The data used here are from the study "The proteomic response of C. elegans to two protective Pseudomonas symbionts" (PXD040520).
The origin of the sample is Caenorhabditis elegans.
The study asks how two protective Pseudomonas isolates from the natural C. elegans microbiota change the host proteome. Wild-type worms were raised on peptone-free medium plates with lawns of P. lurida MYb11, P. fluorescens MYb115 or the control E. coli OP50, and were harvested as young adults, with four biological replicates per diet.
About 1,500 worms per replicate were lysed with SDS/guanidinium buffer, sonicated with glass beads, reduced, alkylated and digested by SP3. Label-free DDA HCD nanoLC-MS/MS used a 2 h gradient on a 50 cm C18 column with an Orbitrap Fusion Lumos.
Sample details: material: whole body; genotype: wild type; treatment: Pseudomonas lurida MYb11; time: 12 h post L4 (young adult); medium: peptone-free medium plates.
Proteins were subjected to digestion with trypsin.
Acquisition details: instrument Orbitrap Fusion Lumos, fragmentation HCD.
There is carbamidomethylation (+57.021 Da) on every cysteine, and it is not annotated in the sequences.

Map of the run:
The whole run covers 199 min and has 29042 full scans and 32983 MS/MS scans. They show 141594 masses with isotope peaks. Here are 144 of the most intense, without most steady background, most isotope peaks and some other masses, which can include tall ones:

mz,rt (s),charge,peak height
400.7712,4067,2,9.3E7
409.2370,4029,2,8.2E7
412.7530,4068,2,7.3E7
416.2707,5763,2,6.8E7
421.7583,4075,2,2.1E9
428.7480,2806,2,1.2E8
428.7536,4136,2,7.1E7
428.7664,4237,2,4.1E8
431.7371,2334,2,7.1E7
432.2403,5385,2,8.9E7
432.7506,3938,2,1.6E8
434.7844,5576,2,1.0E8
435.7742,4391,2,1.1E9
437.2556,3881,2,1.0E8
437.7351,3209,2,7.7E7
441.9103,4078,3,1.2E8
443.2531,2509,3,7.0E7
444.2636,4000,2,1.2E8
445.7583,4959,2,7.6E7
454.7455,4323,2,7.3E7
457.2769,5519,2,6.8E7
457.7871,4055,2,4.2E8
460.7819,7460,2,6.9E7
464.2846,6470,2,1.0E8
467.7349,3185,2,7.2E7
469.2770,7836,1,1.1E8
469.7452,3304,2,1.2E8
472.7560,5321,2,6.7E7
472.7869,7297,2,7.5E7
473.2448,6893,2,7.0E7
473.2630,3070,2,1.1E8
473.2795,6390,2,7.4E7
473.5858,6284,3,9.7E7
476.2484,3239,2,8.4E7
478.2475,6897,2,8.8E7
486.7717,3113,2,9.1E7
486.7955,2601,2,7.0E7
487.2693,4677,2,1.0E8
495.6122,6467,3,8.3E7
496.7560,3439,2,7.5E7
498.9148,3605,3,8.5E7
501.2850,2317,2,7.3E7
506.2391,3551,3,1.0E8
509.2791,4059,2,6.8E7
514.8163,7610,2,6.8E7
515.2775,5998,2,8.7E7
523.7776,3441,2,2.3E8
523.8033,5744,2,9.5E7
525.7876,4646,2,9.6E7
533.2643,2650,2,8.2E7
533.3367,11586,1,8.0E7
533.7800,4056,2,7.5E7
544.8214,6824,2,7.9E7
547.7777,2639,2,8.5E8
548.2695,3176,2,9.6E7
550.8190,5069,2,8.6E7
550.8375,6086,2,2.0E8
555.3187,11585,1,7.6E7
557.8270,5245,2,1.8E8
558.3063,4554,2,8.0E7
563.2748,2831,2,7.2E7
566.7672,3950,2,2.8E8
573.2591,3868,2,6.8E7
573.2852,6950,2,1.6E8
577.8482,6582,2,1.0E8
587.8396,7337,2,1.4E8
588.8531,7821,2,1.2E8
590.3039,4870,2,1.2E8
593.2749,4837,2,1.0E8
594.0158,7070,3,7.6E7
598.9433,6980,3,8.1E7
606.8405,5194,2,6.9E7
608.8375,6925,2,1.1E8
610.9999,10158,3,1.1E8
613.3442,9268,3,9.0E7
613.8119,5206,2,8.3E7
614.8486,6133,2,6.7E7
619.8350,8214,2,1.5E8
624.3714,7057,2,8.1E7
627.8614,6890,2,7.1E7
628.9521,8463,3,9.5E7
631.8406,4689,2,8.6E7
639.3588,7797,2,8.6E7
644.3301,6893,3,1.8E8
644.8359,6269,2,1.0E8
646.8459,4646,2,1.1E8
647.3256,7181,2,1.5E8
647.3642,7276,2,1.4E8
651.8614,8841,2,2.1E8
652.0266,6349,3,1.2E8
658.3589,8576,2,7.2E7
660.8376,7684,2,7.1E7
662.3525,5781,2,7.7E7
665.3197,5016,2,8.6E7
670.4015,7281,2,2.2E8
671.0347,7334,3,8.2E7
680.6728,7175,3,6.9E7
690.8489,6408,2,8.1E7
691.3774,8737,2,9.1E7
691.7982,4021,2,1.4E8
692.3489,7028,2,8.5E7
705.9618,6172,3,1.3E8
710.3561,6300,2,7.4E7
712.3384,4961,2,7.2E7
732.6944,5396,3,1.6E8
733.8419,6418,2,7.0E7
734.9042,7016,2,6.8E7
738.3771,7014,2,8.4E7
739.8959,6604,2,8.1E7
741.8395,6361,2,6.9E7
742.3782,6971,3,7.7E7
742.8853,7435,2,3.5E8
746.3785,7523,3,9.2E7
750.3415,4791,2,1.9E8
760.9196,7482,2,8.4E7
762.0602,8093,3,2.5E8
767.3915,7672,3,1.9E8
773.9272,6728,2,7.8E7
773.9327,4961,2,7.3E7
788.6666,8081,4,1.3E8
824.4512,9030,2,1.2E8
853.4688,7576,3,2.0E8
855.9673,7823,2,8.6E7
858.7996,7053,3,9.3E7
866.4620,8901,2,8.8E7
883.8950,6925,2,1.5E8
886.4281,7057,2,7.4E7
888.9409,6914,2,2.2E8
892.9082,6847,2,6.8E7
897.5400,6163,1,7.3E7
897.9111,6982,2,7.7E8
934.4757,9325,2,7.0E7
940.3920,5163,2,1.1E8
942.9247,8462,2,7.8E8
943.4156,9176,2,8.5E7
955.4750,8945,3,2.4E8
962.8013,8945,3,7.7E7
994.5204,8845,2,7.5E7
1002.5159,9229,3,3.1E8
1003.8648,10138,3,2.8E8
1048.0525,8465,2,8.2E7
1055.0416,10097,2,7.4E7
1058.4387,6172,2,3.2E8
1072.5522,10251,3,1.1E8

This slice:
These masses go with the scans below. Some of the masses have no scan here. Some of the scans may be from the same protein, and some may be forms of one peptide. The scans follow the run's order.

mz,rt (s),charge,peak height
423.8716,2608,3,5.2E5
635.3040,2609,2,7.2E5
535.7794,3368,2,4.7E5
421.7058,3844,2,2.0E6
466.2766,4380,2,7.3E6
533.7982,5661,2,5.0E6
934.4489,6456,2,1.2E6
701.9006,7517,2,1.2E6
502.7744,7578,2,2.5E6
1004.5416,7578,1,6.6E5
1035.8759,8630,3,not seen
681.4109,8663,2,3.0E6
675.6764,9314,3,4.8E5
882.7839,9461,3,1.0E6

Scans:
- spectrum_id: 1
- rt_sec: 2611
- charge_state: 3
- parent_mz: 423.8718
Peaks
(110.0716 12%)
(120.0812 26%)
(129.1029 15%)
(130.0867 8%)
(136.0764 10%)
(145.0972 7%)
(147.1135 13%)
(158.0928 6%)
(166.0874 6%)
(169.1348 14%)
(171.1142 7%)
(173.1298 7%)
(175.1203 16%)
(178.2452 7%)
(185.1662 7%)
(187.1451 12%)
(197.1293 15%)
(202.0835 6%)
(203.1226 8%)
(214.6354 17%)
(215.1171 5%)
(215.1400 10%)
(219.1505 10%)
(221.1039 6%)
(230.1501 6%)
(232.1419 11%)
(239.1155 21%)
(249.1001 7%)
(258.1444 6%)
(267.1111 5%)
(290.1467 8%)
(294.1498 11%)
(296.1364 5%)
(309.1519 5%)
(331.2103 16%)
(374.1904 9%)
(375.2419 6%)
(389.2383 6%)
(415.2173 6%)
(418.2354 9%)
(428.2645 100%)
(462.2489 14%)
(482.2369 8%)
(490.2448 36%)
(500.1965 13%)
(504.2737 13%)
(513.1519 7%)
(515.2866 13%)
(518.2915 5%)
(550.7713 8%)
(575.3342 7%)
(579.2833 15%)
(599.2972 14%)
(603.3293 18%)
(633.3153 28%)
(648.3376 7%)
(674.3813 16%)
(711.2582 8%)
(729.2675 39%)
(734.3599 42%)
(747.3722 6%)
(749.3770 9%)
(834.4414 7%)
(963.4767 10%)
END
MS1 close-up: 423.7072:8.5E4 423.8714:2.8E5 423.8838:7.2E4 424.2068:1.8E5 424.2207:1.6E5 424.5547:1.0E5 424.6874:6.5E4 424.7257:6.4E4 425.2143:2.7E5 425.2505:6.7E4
Peptide call: HTTCNDLPVGR [99%]
From: Probable peroxiredoxin prdx-3 (prdx-3, Q21824)
Peak labels:
  175.1203 y1 +R
  232.1419 y2 +G
  331.2103 y3 +V
  428.2645 y4 +P
  214.6354 y4^2
  239.1155 b2 +HT
  500.1965 b4 +TC
  729.2675 b6 +ND
  158.0928 y1-NH3
  215.1171 y2-NH3
  221.1039 b2-H2O
  711.2582 b6-H2O
  110.0716 imm. H

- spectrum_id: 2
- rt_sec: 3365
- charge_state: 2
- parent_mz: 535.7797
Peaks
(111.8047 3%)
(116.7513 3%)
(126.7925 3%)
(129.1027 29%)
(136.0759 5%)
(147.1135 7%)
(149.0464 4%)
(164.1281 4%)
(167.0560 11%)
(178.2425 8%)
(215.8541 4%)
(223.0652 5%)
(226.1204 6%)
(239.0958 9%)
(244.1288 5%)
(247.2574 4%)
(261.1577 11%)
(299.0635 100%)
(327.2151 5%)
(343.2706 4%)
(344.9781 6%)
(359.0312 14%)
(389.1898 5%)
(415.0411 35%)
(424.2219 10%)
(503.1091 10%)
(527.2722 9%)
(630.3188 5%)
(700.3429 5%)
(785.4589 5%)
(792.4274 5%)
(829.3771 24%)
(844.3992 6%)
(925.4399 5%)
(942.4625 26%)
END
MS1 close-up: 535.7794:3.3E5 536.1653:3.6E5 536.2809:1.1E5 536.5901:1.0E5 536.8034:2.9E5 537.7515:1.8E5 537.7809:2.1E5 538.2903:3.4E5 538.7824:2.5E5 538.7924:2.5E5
Peptide call: KLEEFYNK [99%]
From: Glutathione S-transferase 4 (gst-4, Q21355)
Peak labels:
  147.1135 y1 +K
  261.1577 y2 +N
  424.2219 y3 +Y
  829.3771 y6 +EEF
  942.4625 y7 +L
  129.1027 y1-H2O
  244.1288 y2-NH3
  925.4399 y7-NH3
  630.3188 b5-NH3
  527.2722 prec-NH3^2
  136.0759 imm. Y

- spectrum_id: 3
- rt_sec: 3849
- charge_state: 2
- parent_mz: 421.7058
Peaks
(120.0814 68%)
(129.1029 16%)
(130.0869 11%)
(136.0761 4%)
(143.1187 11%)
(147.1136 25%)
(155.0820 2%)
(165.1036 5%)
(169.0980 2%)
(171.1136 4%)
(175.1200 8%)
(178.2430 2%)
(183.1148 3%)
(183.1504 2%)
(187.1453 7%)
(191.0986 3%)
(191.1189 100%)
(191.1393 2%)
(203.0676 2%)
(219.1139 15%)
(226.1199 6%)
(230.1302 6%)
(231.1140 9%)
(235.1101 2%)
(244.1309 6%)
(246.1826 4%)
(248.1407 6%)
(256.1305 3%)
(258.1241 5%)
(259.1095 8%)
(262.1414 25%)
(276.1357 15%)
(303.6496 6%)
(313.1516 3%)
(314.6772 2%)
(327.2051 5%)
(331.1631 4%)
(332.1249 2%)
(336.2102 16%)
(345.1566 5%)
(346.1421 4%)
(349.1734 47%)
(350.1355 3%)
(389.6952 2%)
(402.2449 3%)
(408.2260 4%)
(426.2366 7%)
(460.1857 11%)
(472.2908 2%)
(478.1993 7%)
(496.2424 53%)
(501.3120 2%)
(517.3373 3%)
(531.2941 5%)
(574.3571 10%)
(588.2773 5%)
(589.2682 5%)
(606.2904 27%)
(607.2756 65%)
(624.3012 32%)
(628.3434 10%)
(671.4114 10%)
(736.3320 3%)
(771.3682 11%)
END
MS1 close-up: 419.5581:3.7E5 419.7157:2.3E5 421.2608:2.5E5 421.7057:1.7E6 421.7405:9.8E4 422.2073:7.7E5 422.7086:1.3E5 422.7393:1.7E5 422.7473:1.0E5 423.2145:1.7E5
Peptide call: AFQFSDK [99%]
From: Probable peroxiredoxin prdx-3 (prdx-3, Q21824)
Peak labels:
  147.1136 y1 +K
  262.1414 y2 +D
  349.1734 y3 +S
  496.2424 y4 +F
  624.3012 y5 +Q
  771.3682 y6 +F
  219.1139 b2 +AF
  129.1029 y1-H2O
  130.0869 y1-NH3
  244.1309 y2-H2O
  331.1631 y3-H2O
  606.2904 y5-H2O
  607.2756 y5-NH3
  303.6496 y5-H2O^2
  191.1189 a2
  203.0676 internal SD
  235.1101 internal FS
  248.1407 internal FQ-CO
  276.1357 internal FQ
  332.1249 internal FSD-H2O
  350.1355 internal FSD
  478.1993 internal QFSD
  120.0814 imm. F

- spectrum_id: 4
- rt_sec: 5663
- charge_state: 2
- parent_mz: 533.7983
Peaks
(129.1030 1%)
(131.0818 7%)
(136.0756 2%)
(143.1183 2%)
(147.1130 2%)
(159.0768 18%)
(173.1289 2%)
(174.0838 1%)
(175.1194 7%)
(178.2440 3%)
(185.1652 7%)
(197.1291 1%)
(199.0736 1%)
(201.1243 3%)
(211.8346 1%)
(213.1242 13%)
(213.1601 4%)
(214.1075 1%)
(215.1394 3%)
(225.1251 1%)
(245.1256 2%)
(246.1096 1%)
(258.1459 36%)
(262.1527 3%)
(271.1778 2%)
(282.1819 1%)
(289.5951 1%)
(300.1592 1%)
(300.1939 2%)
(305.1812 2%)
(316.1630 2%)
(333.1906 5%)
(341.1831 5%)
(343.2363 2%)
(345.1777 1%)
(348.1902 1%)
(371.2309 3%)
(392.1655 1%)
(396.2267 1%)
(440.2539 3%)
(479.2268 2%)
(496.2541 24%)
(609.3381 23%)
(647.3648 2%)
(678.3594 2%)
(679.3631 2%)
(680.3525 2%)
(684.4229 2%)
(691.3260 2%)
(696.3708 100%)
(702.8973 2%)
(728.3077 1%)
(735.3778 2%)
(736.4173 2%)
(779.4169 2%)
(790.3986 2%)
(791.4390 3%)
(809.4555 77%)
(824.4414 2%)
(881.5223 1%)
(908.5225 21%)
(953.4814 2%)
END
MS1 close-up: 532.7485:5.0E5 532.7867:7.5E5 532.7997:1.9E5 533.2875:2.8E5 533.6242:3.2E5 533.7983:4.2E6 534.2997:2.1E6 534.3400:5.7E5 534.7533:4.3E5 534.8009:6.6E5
Peptide call: SAVLSLYASR [99%]
From: CUB-like domain-containing protein (C32H11.4, Q9XUH7)
Peak labels:
  175.1194 y1 +R
  262.1527 y2 +S
  333.1906 y3 +A
  496.2541 y4 +Y
  609.3381 y5 +L
  696.3708 y6 +S
  809.4555 y7 +L
  908.5225 y8 +V
  159.0768 b2 +SA
  258.1459 b3 +V
  371.2309 b4 +L
  245.1256 y2-NH3
  316.1630 y3-NH3
  479.2268 y4-NH3
  678.3594 y6-H2O
  791.4390 y7-H2O
  396.2267 y7-H2O^2
  440.2539 b5-H2O
  131.0818 a2
  343.2363 a4
  173.1289 internal LS-CO
  185.1652 internal VL-CO
  201.1243 internal LS
  213.1601 internal VL
  282.1819 internal VLS-H2O
  300.1939 internal VLS
  136.0756 imm. Y

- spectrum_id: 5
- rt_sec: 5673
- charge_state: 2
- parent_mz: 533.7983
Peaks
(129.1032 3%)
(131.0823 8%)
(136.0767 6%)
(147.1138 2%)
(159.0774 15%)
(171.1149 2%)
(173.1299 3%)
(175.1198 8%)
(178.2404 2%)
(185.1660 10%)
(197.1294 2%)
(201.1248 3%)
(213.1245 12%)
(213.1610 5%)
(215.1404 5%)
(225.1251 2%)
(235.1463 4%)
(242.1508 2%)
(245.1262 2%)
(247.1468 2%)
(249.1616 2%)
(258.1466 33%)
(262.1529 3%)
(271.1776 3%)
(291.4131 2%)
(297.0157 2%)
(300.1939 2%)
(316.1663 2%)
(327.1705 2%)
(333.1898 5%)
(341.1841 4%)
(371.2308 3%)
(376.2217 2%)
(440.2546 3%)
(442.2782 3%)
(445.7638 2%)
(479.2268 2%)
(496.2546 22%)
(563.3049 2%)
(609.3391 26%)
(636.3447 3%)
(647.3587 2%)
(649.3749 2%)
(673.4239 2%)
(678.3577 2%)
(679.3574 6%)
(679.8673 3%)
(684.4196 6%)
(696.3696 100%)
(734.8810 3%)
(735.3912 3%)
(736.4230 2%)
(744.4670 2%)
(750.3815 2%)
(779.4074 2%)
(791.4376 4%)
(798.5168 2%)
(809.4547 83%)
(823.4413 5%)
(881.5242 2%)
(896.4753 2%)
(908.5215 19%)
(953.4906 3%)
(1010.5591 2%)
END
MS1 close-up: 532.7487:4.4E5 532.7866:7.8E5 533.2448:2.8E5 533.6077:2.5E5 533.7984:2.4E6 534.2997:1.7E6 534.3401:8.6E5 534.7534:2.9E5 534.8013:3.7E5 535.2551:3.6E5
The same precursor as scan 4 and at about the same time. Recurring here: scan 4's y1, y2, y3, y4, y5, y6, y7 and y8.
Peptide call: SAVLSLYASR [99%]
From: CUB-like domain-containing protein (C32H11.4, Q9XUH7)
Peak labels:
  175.1198 y1 +R
  262.1529 y2 +S
  333.1898 y3 +A
  496.2546 y4 +Y
  609.3391 y5 +L
  696.3696 y6 +S
  809.4547 y7 +L
  908.5215 y8 +V
  159.0774 b2 +SA
  258.1466 b3 +V
  371.2308 b4 +L
  245.1262 y2-NH3
  316.1663 y3-NH3
  479.2268 y4-NH3
  678.3577 y6-H2O
  791.4376 y7-H2O
  445.7638 y8-H2O^2
  440.2546 b5-H2O
  131.0823 a2
  171.1149 internal AV
  173.1299 internal LS-CO
  185.1660 internal VL-CO
  201.1248 internal LS
  213.1610 internal VL
  300.1939 internal VLS
  136.0767 imm. Y

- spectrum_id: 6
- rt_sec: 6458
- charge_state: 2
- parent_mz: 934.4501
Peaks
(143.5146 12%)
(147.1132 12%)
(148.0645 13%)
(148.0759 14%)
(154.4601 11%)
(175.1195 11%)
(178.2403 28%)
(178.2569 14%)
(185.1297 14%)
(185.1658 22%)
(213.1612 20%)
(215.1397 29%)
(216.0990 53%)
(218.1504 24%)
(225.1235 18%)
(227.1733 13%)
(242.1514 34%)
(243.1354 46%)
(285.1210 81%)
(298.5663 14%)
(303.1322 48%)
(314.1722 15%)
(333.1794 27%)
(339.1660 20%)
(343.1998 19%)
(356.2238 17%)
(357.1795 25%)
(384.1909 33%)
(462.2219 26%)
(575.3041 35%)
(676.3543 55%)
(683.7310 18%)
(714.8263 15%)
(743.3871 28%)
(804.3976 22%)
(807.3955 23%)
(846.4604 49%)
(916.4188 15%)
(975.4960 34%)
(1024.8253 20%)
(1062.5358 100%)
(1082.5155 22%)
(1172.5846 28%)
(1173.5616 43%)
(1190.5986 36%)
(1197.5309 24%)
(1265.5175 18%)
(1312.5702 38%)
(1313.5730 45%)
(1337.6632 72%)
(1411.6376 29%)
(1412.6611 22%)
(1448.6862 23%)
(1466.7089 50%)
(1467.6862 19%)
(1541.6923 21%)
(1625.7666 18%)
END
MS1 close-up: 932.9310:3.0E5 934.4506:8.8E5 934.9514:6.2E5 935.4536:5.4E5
Peptide call: TNSVEFQSEGLTLEDAK [99%]
From: NADH:flavin oxidoreductase/NADH oxidase N-terminal domain-containing protein (CELE_F17A9.5, O16215)
Peak labels:
  147.1132 y1 +K
  218.1504 y2 +A
  333.1794 y3 +D
  462.2219 y4 +E
  575.3041 y5 +L
  676.3543 y6 +T
  846.4604 y8 +GL
  975.4960 y9 +E
  1062.5358 y10 +S
  1190.5986 y11 +Q
  1337.6632 y12 +F
  1466.7089 y13 +E
  216.0990 b2 +TN
  303.1322 b3 +S
  1172.5846 y11-H2O
  1173.5616 y11-NH3
  1448.6862 y13-H2O
  285.1210 b3-H2O
  384.1909 b4-H2O
  215.1397 internal LT
  225.1235 internal LE-H2O
  243.1354 internal LE

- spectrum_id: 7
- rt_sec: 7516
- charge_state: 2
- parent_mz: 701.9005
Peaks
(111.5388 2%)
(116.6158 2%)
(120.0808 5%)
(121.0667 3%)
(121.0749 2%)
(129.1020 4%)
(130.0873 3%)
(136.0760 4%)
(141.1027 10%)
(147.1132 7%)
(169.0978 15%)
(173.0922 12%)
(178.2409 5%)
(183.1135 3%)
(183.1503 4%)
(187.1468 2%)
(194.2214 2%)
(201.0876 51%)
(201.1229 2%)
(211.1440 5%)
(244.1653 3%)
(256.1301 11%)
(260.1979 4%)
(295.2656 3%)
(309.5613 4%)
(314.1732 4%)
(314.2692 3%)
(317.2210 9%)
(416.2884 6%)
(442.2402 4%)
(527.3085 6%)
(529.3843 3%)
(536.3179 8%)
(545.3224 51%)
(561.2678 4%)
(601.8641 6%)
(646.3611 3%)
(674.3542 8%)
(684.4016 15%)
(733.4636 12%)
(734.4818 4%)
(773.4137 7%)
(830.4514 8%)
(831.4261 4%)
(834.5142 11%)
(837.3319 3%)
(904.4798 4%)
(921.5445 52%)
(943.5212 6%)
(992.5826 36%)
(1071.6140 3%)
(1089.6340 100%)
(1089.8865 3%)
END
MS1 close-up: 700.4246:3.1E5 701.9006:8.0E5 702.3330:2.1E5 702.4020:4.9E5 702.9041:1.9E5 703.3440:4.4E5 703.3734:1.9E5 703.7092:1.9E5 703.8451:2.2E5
Peptide call: AEIPASTGFLVGIK [99%]
From: NADH:flavin oxidoreductase/NADH oxidase N-terminal domain-containing protein (CELE_F17A9.5, O16215)
Peak labels:
  147.1132 y1 +K
  260.1979 y2 +I
  317.2210 y3 +G
  416.2884 y4 +V
  733.4636 y7 +GFL
  834.5142 y8 +T
  921.5445 y9 +S
  992.5826 y10 +A
  1089.6340 y11 +P
  545.3224 y11^2
  601.8641 y12^2 +I
  201.0876 b2 +AE
  314.1732 b3 +I
  129.1020 y1-H2O
  130.0873 y1-NH3
  536.3179 y11-H2O^2
  173.0922 a2
  141.1027 internal PA-CO
  169.0978 internal PA
  183.1503 internal IP-CO
  211.1440 internal IP
  256.1301 internal PAS
  561.2678 internal PASTGF
  120.0808 imm. F

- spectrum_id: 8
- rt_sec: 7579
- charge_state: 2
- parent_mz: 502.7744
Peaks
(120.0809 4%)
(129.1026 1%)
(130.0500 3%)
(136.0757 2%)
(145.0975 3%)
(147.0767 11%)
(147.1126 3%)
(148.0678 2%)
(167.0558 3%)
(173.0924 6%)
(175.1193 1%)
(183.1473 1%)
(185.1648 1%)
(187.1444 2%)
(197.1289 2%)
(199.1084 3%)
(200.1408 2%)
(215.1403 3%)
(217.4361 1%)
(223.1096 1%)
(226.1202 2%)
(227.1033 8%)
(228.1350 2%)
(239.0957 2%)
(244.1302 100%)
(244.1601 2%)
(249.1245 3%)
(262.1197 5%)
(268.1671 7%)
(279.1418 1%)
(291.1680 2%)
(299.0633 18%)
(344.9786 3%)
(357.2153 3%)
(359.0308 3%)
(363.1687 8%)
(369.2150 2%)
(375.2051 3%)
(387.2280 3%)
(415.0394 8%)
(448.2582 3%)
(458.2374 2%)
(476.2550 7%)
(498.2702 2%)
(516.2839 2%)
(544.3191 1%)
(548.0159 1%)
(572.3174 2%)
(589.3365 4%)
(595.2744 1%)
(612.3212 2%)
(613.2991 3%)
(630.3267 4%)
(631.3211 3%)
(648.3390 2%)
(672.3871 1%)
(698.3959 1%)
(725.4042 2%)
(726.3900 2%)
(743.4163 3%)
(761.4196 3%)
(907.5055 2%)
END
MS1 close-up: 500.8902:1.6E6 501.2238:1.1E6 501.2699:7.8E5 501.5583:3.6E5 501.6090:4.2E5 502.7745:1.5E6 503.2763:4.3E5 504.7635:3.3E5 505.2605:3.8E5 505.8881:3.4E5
Peptide call: ATLTFNIPQ [99%]
From: CUB-like domain-containing protein (C32H11.4, Q9XUH7)
Peak labels:
  147.0767 y1 +Q
  244.1302 y2 +P
  357.2153 y3 +I
  173.0924 b2 +AT
  387.2280 b4 +LT
  648.3390 b6 +FN
  761.4196 b7 +I
  130.0500 y1-NH3
  226.1202 y2-H2O
  227.1033 y2-NH3
  268.1671 b3-H2O
  369.2150 b4-H2O
  516.2839 b5-H2O
  630.3267 b6-H2O
  743.4163 b7-H2O
  145.0975 a2
  187.1444 internal TL-CO
  197.1289 internal TL-H2O
  200.1408 internal NI-CO
  215.1403 internal TL
  228.1350 internal NI
  249.1245 internal TF
  262.1197 internal FN
  363.1687 internal TFN
  375.2051 internal FNI
  476.2550 internal LTFN
  120.0809 imm. F

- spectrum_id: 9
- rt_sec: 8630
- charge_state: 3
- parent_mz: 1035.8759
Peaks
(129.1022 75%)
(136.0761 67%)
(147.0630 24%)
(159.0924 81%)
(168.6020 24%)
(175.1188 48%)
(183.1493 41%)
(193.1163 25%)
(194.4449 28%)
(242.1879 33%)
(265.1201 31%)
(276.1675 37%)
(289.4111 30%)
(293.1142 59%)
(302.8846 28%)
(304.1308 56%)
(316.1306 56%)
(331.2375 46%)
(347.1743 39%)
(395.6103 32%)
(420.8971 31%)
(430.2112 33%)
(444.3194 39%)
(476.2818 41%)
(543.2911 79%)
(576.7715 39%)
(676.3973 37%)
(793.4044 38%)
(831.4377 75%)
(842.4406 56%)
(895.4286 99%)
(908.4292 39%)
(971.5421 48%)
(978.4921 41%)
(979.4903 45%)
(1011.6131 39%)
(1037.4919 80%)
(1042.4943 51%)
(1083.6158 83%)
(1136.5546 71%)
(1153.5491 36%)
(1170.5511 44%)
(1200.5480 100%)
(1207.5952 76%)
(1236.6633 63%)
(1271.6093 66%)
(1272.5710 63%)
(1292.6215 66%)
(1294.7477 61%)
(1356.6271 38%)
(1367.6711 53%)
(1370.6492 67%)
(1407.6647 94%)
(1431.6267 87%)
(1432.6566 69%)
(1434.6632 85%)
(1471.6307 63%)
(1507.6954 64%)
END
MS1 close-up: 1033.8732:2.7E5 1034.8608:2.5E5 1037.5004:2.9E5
Peptide call: LKPTTPFGQLPILQVDGEQFGQSM(+15.99)SITR isolated at M+1 [90%]
From: Glutathione S-transferase 4 (gst-4, Q21355)
Peak labels:
  175.1188 y1 +R
  276.1675 y2 +T
  476.2818 y4 +SI
  895.4286 y8
  1042.4943 y9 +F
  1170.5511 y10 +Q
  1356.6271 y12 +GE
  1471.6307 y13 +D
  242.1879 b2 +LK
  1083.6158 b10
  978.4921 y9-CH4SO
  1153.5491 y10-NH3
  576.7715 y10-H2O^2
  1292.6215 y12-CH4SO
  979.4903 y9-CH4SO isotope

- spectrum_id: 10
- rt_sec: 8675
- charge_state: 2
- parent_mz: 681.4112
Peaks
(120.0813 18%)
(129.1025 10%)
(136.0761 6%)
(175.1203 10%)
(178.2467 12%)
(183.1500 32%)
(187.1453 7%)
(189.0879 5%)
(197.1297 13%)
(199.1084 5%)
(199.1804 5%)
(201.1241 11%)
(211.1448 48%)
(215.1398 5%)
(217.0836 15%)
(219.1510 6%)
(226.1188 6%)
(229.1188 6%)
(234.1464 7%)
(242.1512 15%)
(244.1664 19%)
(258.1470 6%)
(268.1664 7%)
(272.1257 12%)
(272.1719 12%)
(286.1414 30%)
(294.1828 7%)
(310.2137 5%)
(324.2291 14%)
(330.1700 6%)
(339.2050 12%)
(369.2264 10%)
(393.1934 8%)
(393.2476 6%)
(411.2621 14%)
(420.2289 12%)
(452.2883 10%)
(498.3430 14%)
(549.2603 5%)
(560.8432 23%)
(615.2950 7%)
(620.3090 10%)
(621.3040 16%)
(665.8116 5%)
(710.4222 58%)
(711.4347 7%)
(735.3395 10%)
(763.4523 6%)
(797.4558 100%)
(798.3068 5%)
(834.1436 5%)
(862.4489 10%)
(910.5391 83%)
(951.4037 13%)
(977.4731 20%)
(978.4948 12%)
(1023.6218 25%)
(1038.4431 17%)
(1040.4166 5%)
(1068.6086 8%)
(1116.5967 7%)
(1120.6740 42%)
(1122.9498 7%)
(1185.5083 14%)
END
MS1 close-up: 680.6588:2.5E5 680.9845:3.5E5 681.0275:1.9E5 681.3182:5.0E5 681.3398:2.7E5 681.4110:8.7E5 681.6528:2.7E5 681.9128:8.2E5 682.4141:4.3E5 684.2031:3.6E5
Peptide call: AGLPLISPDLIPR [99%]
From: NADH dehydrogenase [ubiquinone] 1 beta subcomplex subunit 11, mitochondrial (ndub-11, O44509)
Peak labels:
  175.1203 y1 +R
  272.1719 y2 +P
  498.3430 y4 +LI
  710.4222 y6 +PD
  797.4558 y7 +S
  910.5391 y8 +I
  1023.6218 y9 +L
  1120.6740 y10 +P
  560.8432 y10^2
  242.1512 b3 +AGL
  339.2050 b4 +P
  452.2883 b5 +L
  183.1500 internal LP-CO
  201.1241 internal IS
  211.1448 internal LP
  229.1188 internal DL
  268.1664 internal GLP
  324.2291 internal LPL
  411.2621 internal PLIS
Probably mixed in: GVDLDQLLDMSR, 2+, precursor 681.34. Ions: b3 272.1257, y3 393.1934, y5 621.3040, y7 862.4489, y8 977.4731

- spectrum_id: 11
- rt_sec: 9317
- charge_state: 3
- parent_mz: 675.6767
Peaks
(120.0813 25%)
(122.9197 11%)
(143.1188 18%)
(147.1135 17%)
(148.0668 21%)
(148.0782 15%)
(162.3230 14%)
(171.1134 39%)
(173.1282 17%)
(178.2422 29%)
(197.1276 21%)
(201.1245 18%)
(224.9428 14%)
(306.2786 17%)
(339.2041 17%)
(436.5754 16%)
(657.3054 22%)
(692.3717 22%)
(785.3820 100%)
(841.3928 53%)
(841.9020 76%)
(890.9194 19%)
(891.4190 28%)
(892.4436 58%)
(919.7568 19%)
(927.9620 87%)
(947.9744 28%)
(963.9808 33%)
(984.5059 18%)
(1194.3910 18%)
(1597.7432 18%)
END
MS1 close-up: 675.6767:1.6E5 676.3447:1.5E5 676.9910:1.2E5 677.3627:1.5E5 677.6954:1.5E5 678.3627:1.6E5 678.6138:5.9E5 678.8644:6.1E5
Peptide call: VAATLPSDEELRDFDVLI, carrying a sodium ion in place of a proton (+21.982 Da) at an undetermined site [40%]
From: NADH dehydrogenase [ubiquinone] 1 beta subcomplex subunit 11, mitochondrial (ndub-11, O44509), if the peptide is right
Peak labels:
  785.3820 y13^2
  892.4436 y15^2 +TL
  927.9620 y16^2 +A
  171.1134 b2 +VA
  841.3928 b15^2
  890.9194 b16^2 +V
  143.1188 a2
  120.0813 imm. F
  841.9020 b15^2 isotope
  891.4190 b16^2 isotope

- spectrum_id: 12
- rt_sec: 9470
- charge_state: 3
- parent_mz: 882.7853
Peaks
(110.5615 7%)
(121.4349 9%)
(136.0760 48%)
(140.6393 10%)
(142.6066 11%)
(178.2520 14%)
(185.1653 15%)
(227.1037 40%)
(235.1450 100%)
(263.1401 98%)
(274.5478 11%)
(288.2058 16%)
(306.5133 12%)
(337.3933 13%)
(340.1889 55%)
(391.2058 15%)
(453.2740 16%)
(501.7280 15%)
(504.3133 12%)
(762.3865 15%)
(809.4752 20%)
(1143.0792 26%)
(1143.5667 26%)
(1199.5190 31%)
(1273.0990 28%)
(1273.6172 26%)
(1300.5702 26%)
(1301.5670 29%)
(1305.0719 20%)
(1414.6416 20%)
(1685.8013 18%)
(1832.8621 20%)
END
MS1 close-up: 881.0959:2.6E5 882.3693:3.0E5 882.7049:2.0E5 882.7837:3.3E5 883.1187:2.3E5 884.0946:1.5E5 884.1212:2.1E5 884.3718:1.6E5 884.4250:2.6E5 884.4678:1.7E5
Peptide call: unknown

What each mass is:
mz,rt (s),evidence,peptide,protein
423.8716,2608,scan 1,HTTCNDLPVGR,prdx-3
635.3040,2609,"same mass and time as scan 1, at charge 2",HTTCNDLPVGR,prdx-3
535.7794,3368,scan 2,KLEEFYNK,gst-4
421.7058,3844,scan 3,AFQFSDK,prdx-3
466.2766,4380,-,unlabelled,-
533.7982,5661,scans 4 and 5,SAVLSLYASR,C32H11.4
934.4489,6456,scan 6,TNSVEFQSEGLTLEDAK,NADH:flavin oxidoreductase/NADH oxidase N-terminal domain-containing protein (O16215)
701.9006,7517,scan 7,AEIPASTGFLVGIK,NADH:flavin oxidoreductase/NADH oxidase N-terminal domain-containing protein (O16215)
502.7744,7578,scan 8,ATLTFNIPQ,C32H11.4
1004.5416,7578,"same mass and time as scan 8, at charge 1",ATLTFNIPQ,C32H11.4
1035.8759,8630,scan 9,LKPTTPFGQLPILQVDGEQFGQSM(+15.99)SITR isolated at M+1,gst-4
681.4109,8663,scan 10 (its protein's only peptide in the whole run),AGLPLISPDLIPR,ndub-11 (rests on one peptide)
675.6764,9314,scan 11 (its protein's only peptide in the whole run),"VAATLPSDEELRDFDVLI and a sodium ion in place of a proton (+21.982 Da), position not fixed by the fragments (only a guess)","ndub-11, if the peptide is right (rests on one peptide)"
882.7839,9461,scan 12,unlabelled,-

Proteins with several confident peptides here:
- Scans 1 and 3: 2 peptides of Probable peroxiredoxin prdx-3 (prdx-3, Q21824). These scans cover residues 167-177 and 188-194 of its 226 residues.
- Scans 2 and 9: 2 peptides of Glutathione S-transferase 4 (gst-4, Q21355). These scans cover residues 42-69 and 181-188 of its 207 residues.
- Scans 4, 5 and 8: 2 peptides of CUB-like domain-containing protein (C32H11.4, Q9XUH7). These scans cover residues 269-278 and 338-346 of its 346 residues.
- Scans 6 and 7: 2 peptides of NADH:flavin oxidoreductase/NADH oxidase N-terminal domain-containing protein (CELE_F17A9.5, O16215). These scans cover residues 237-267 of its 451 residues.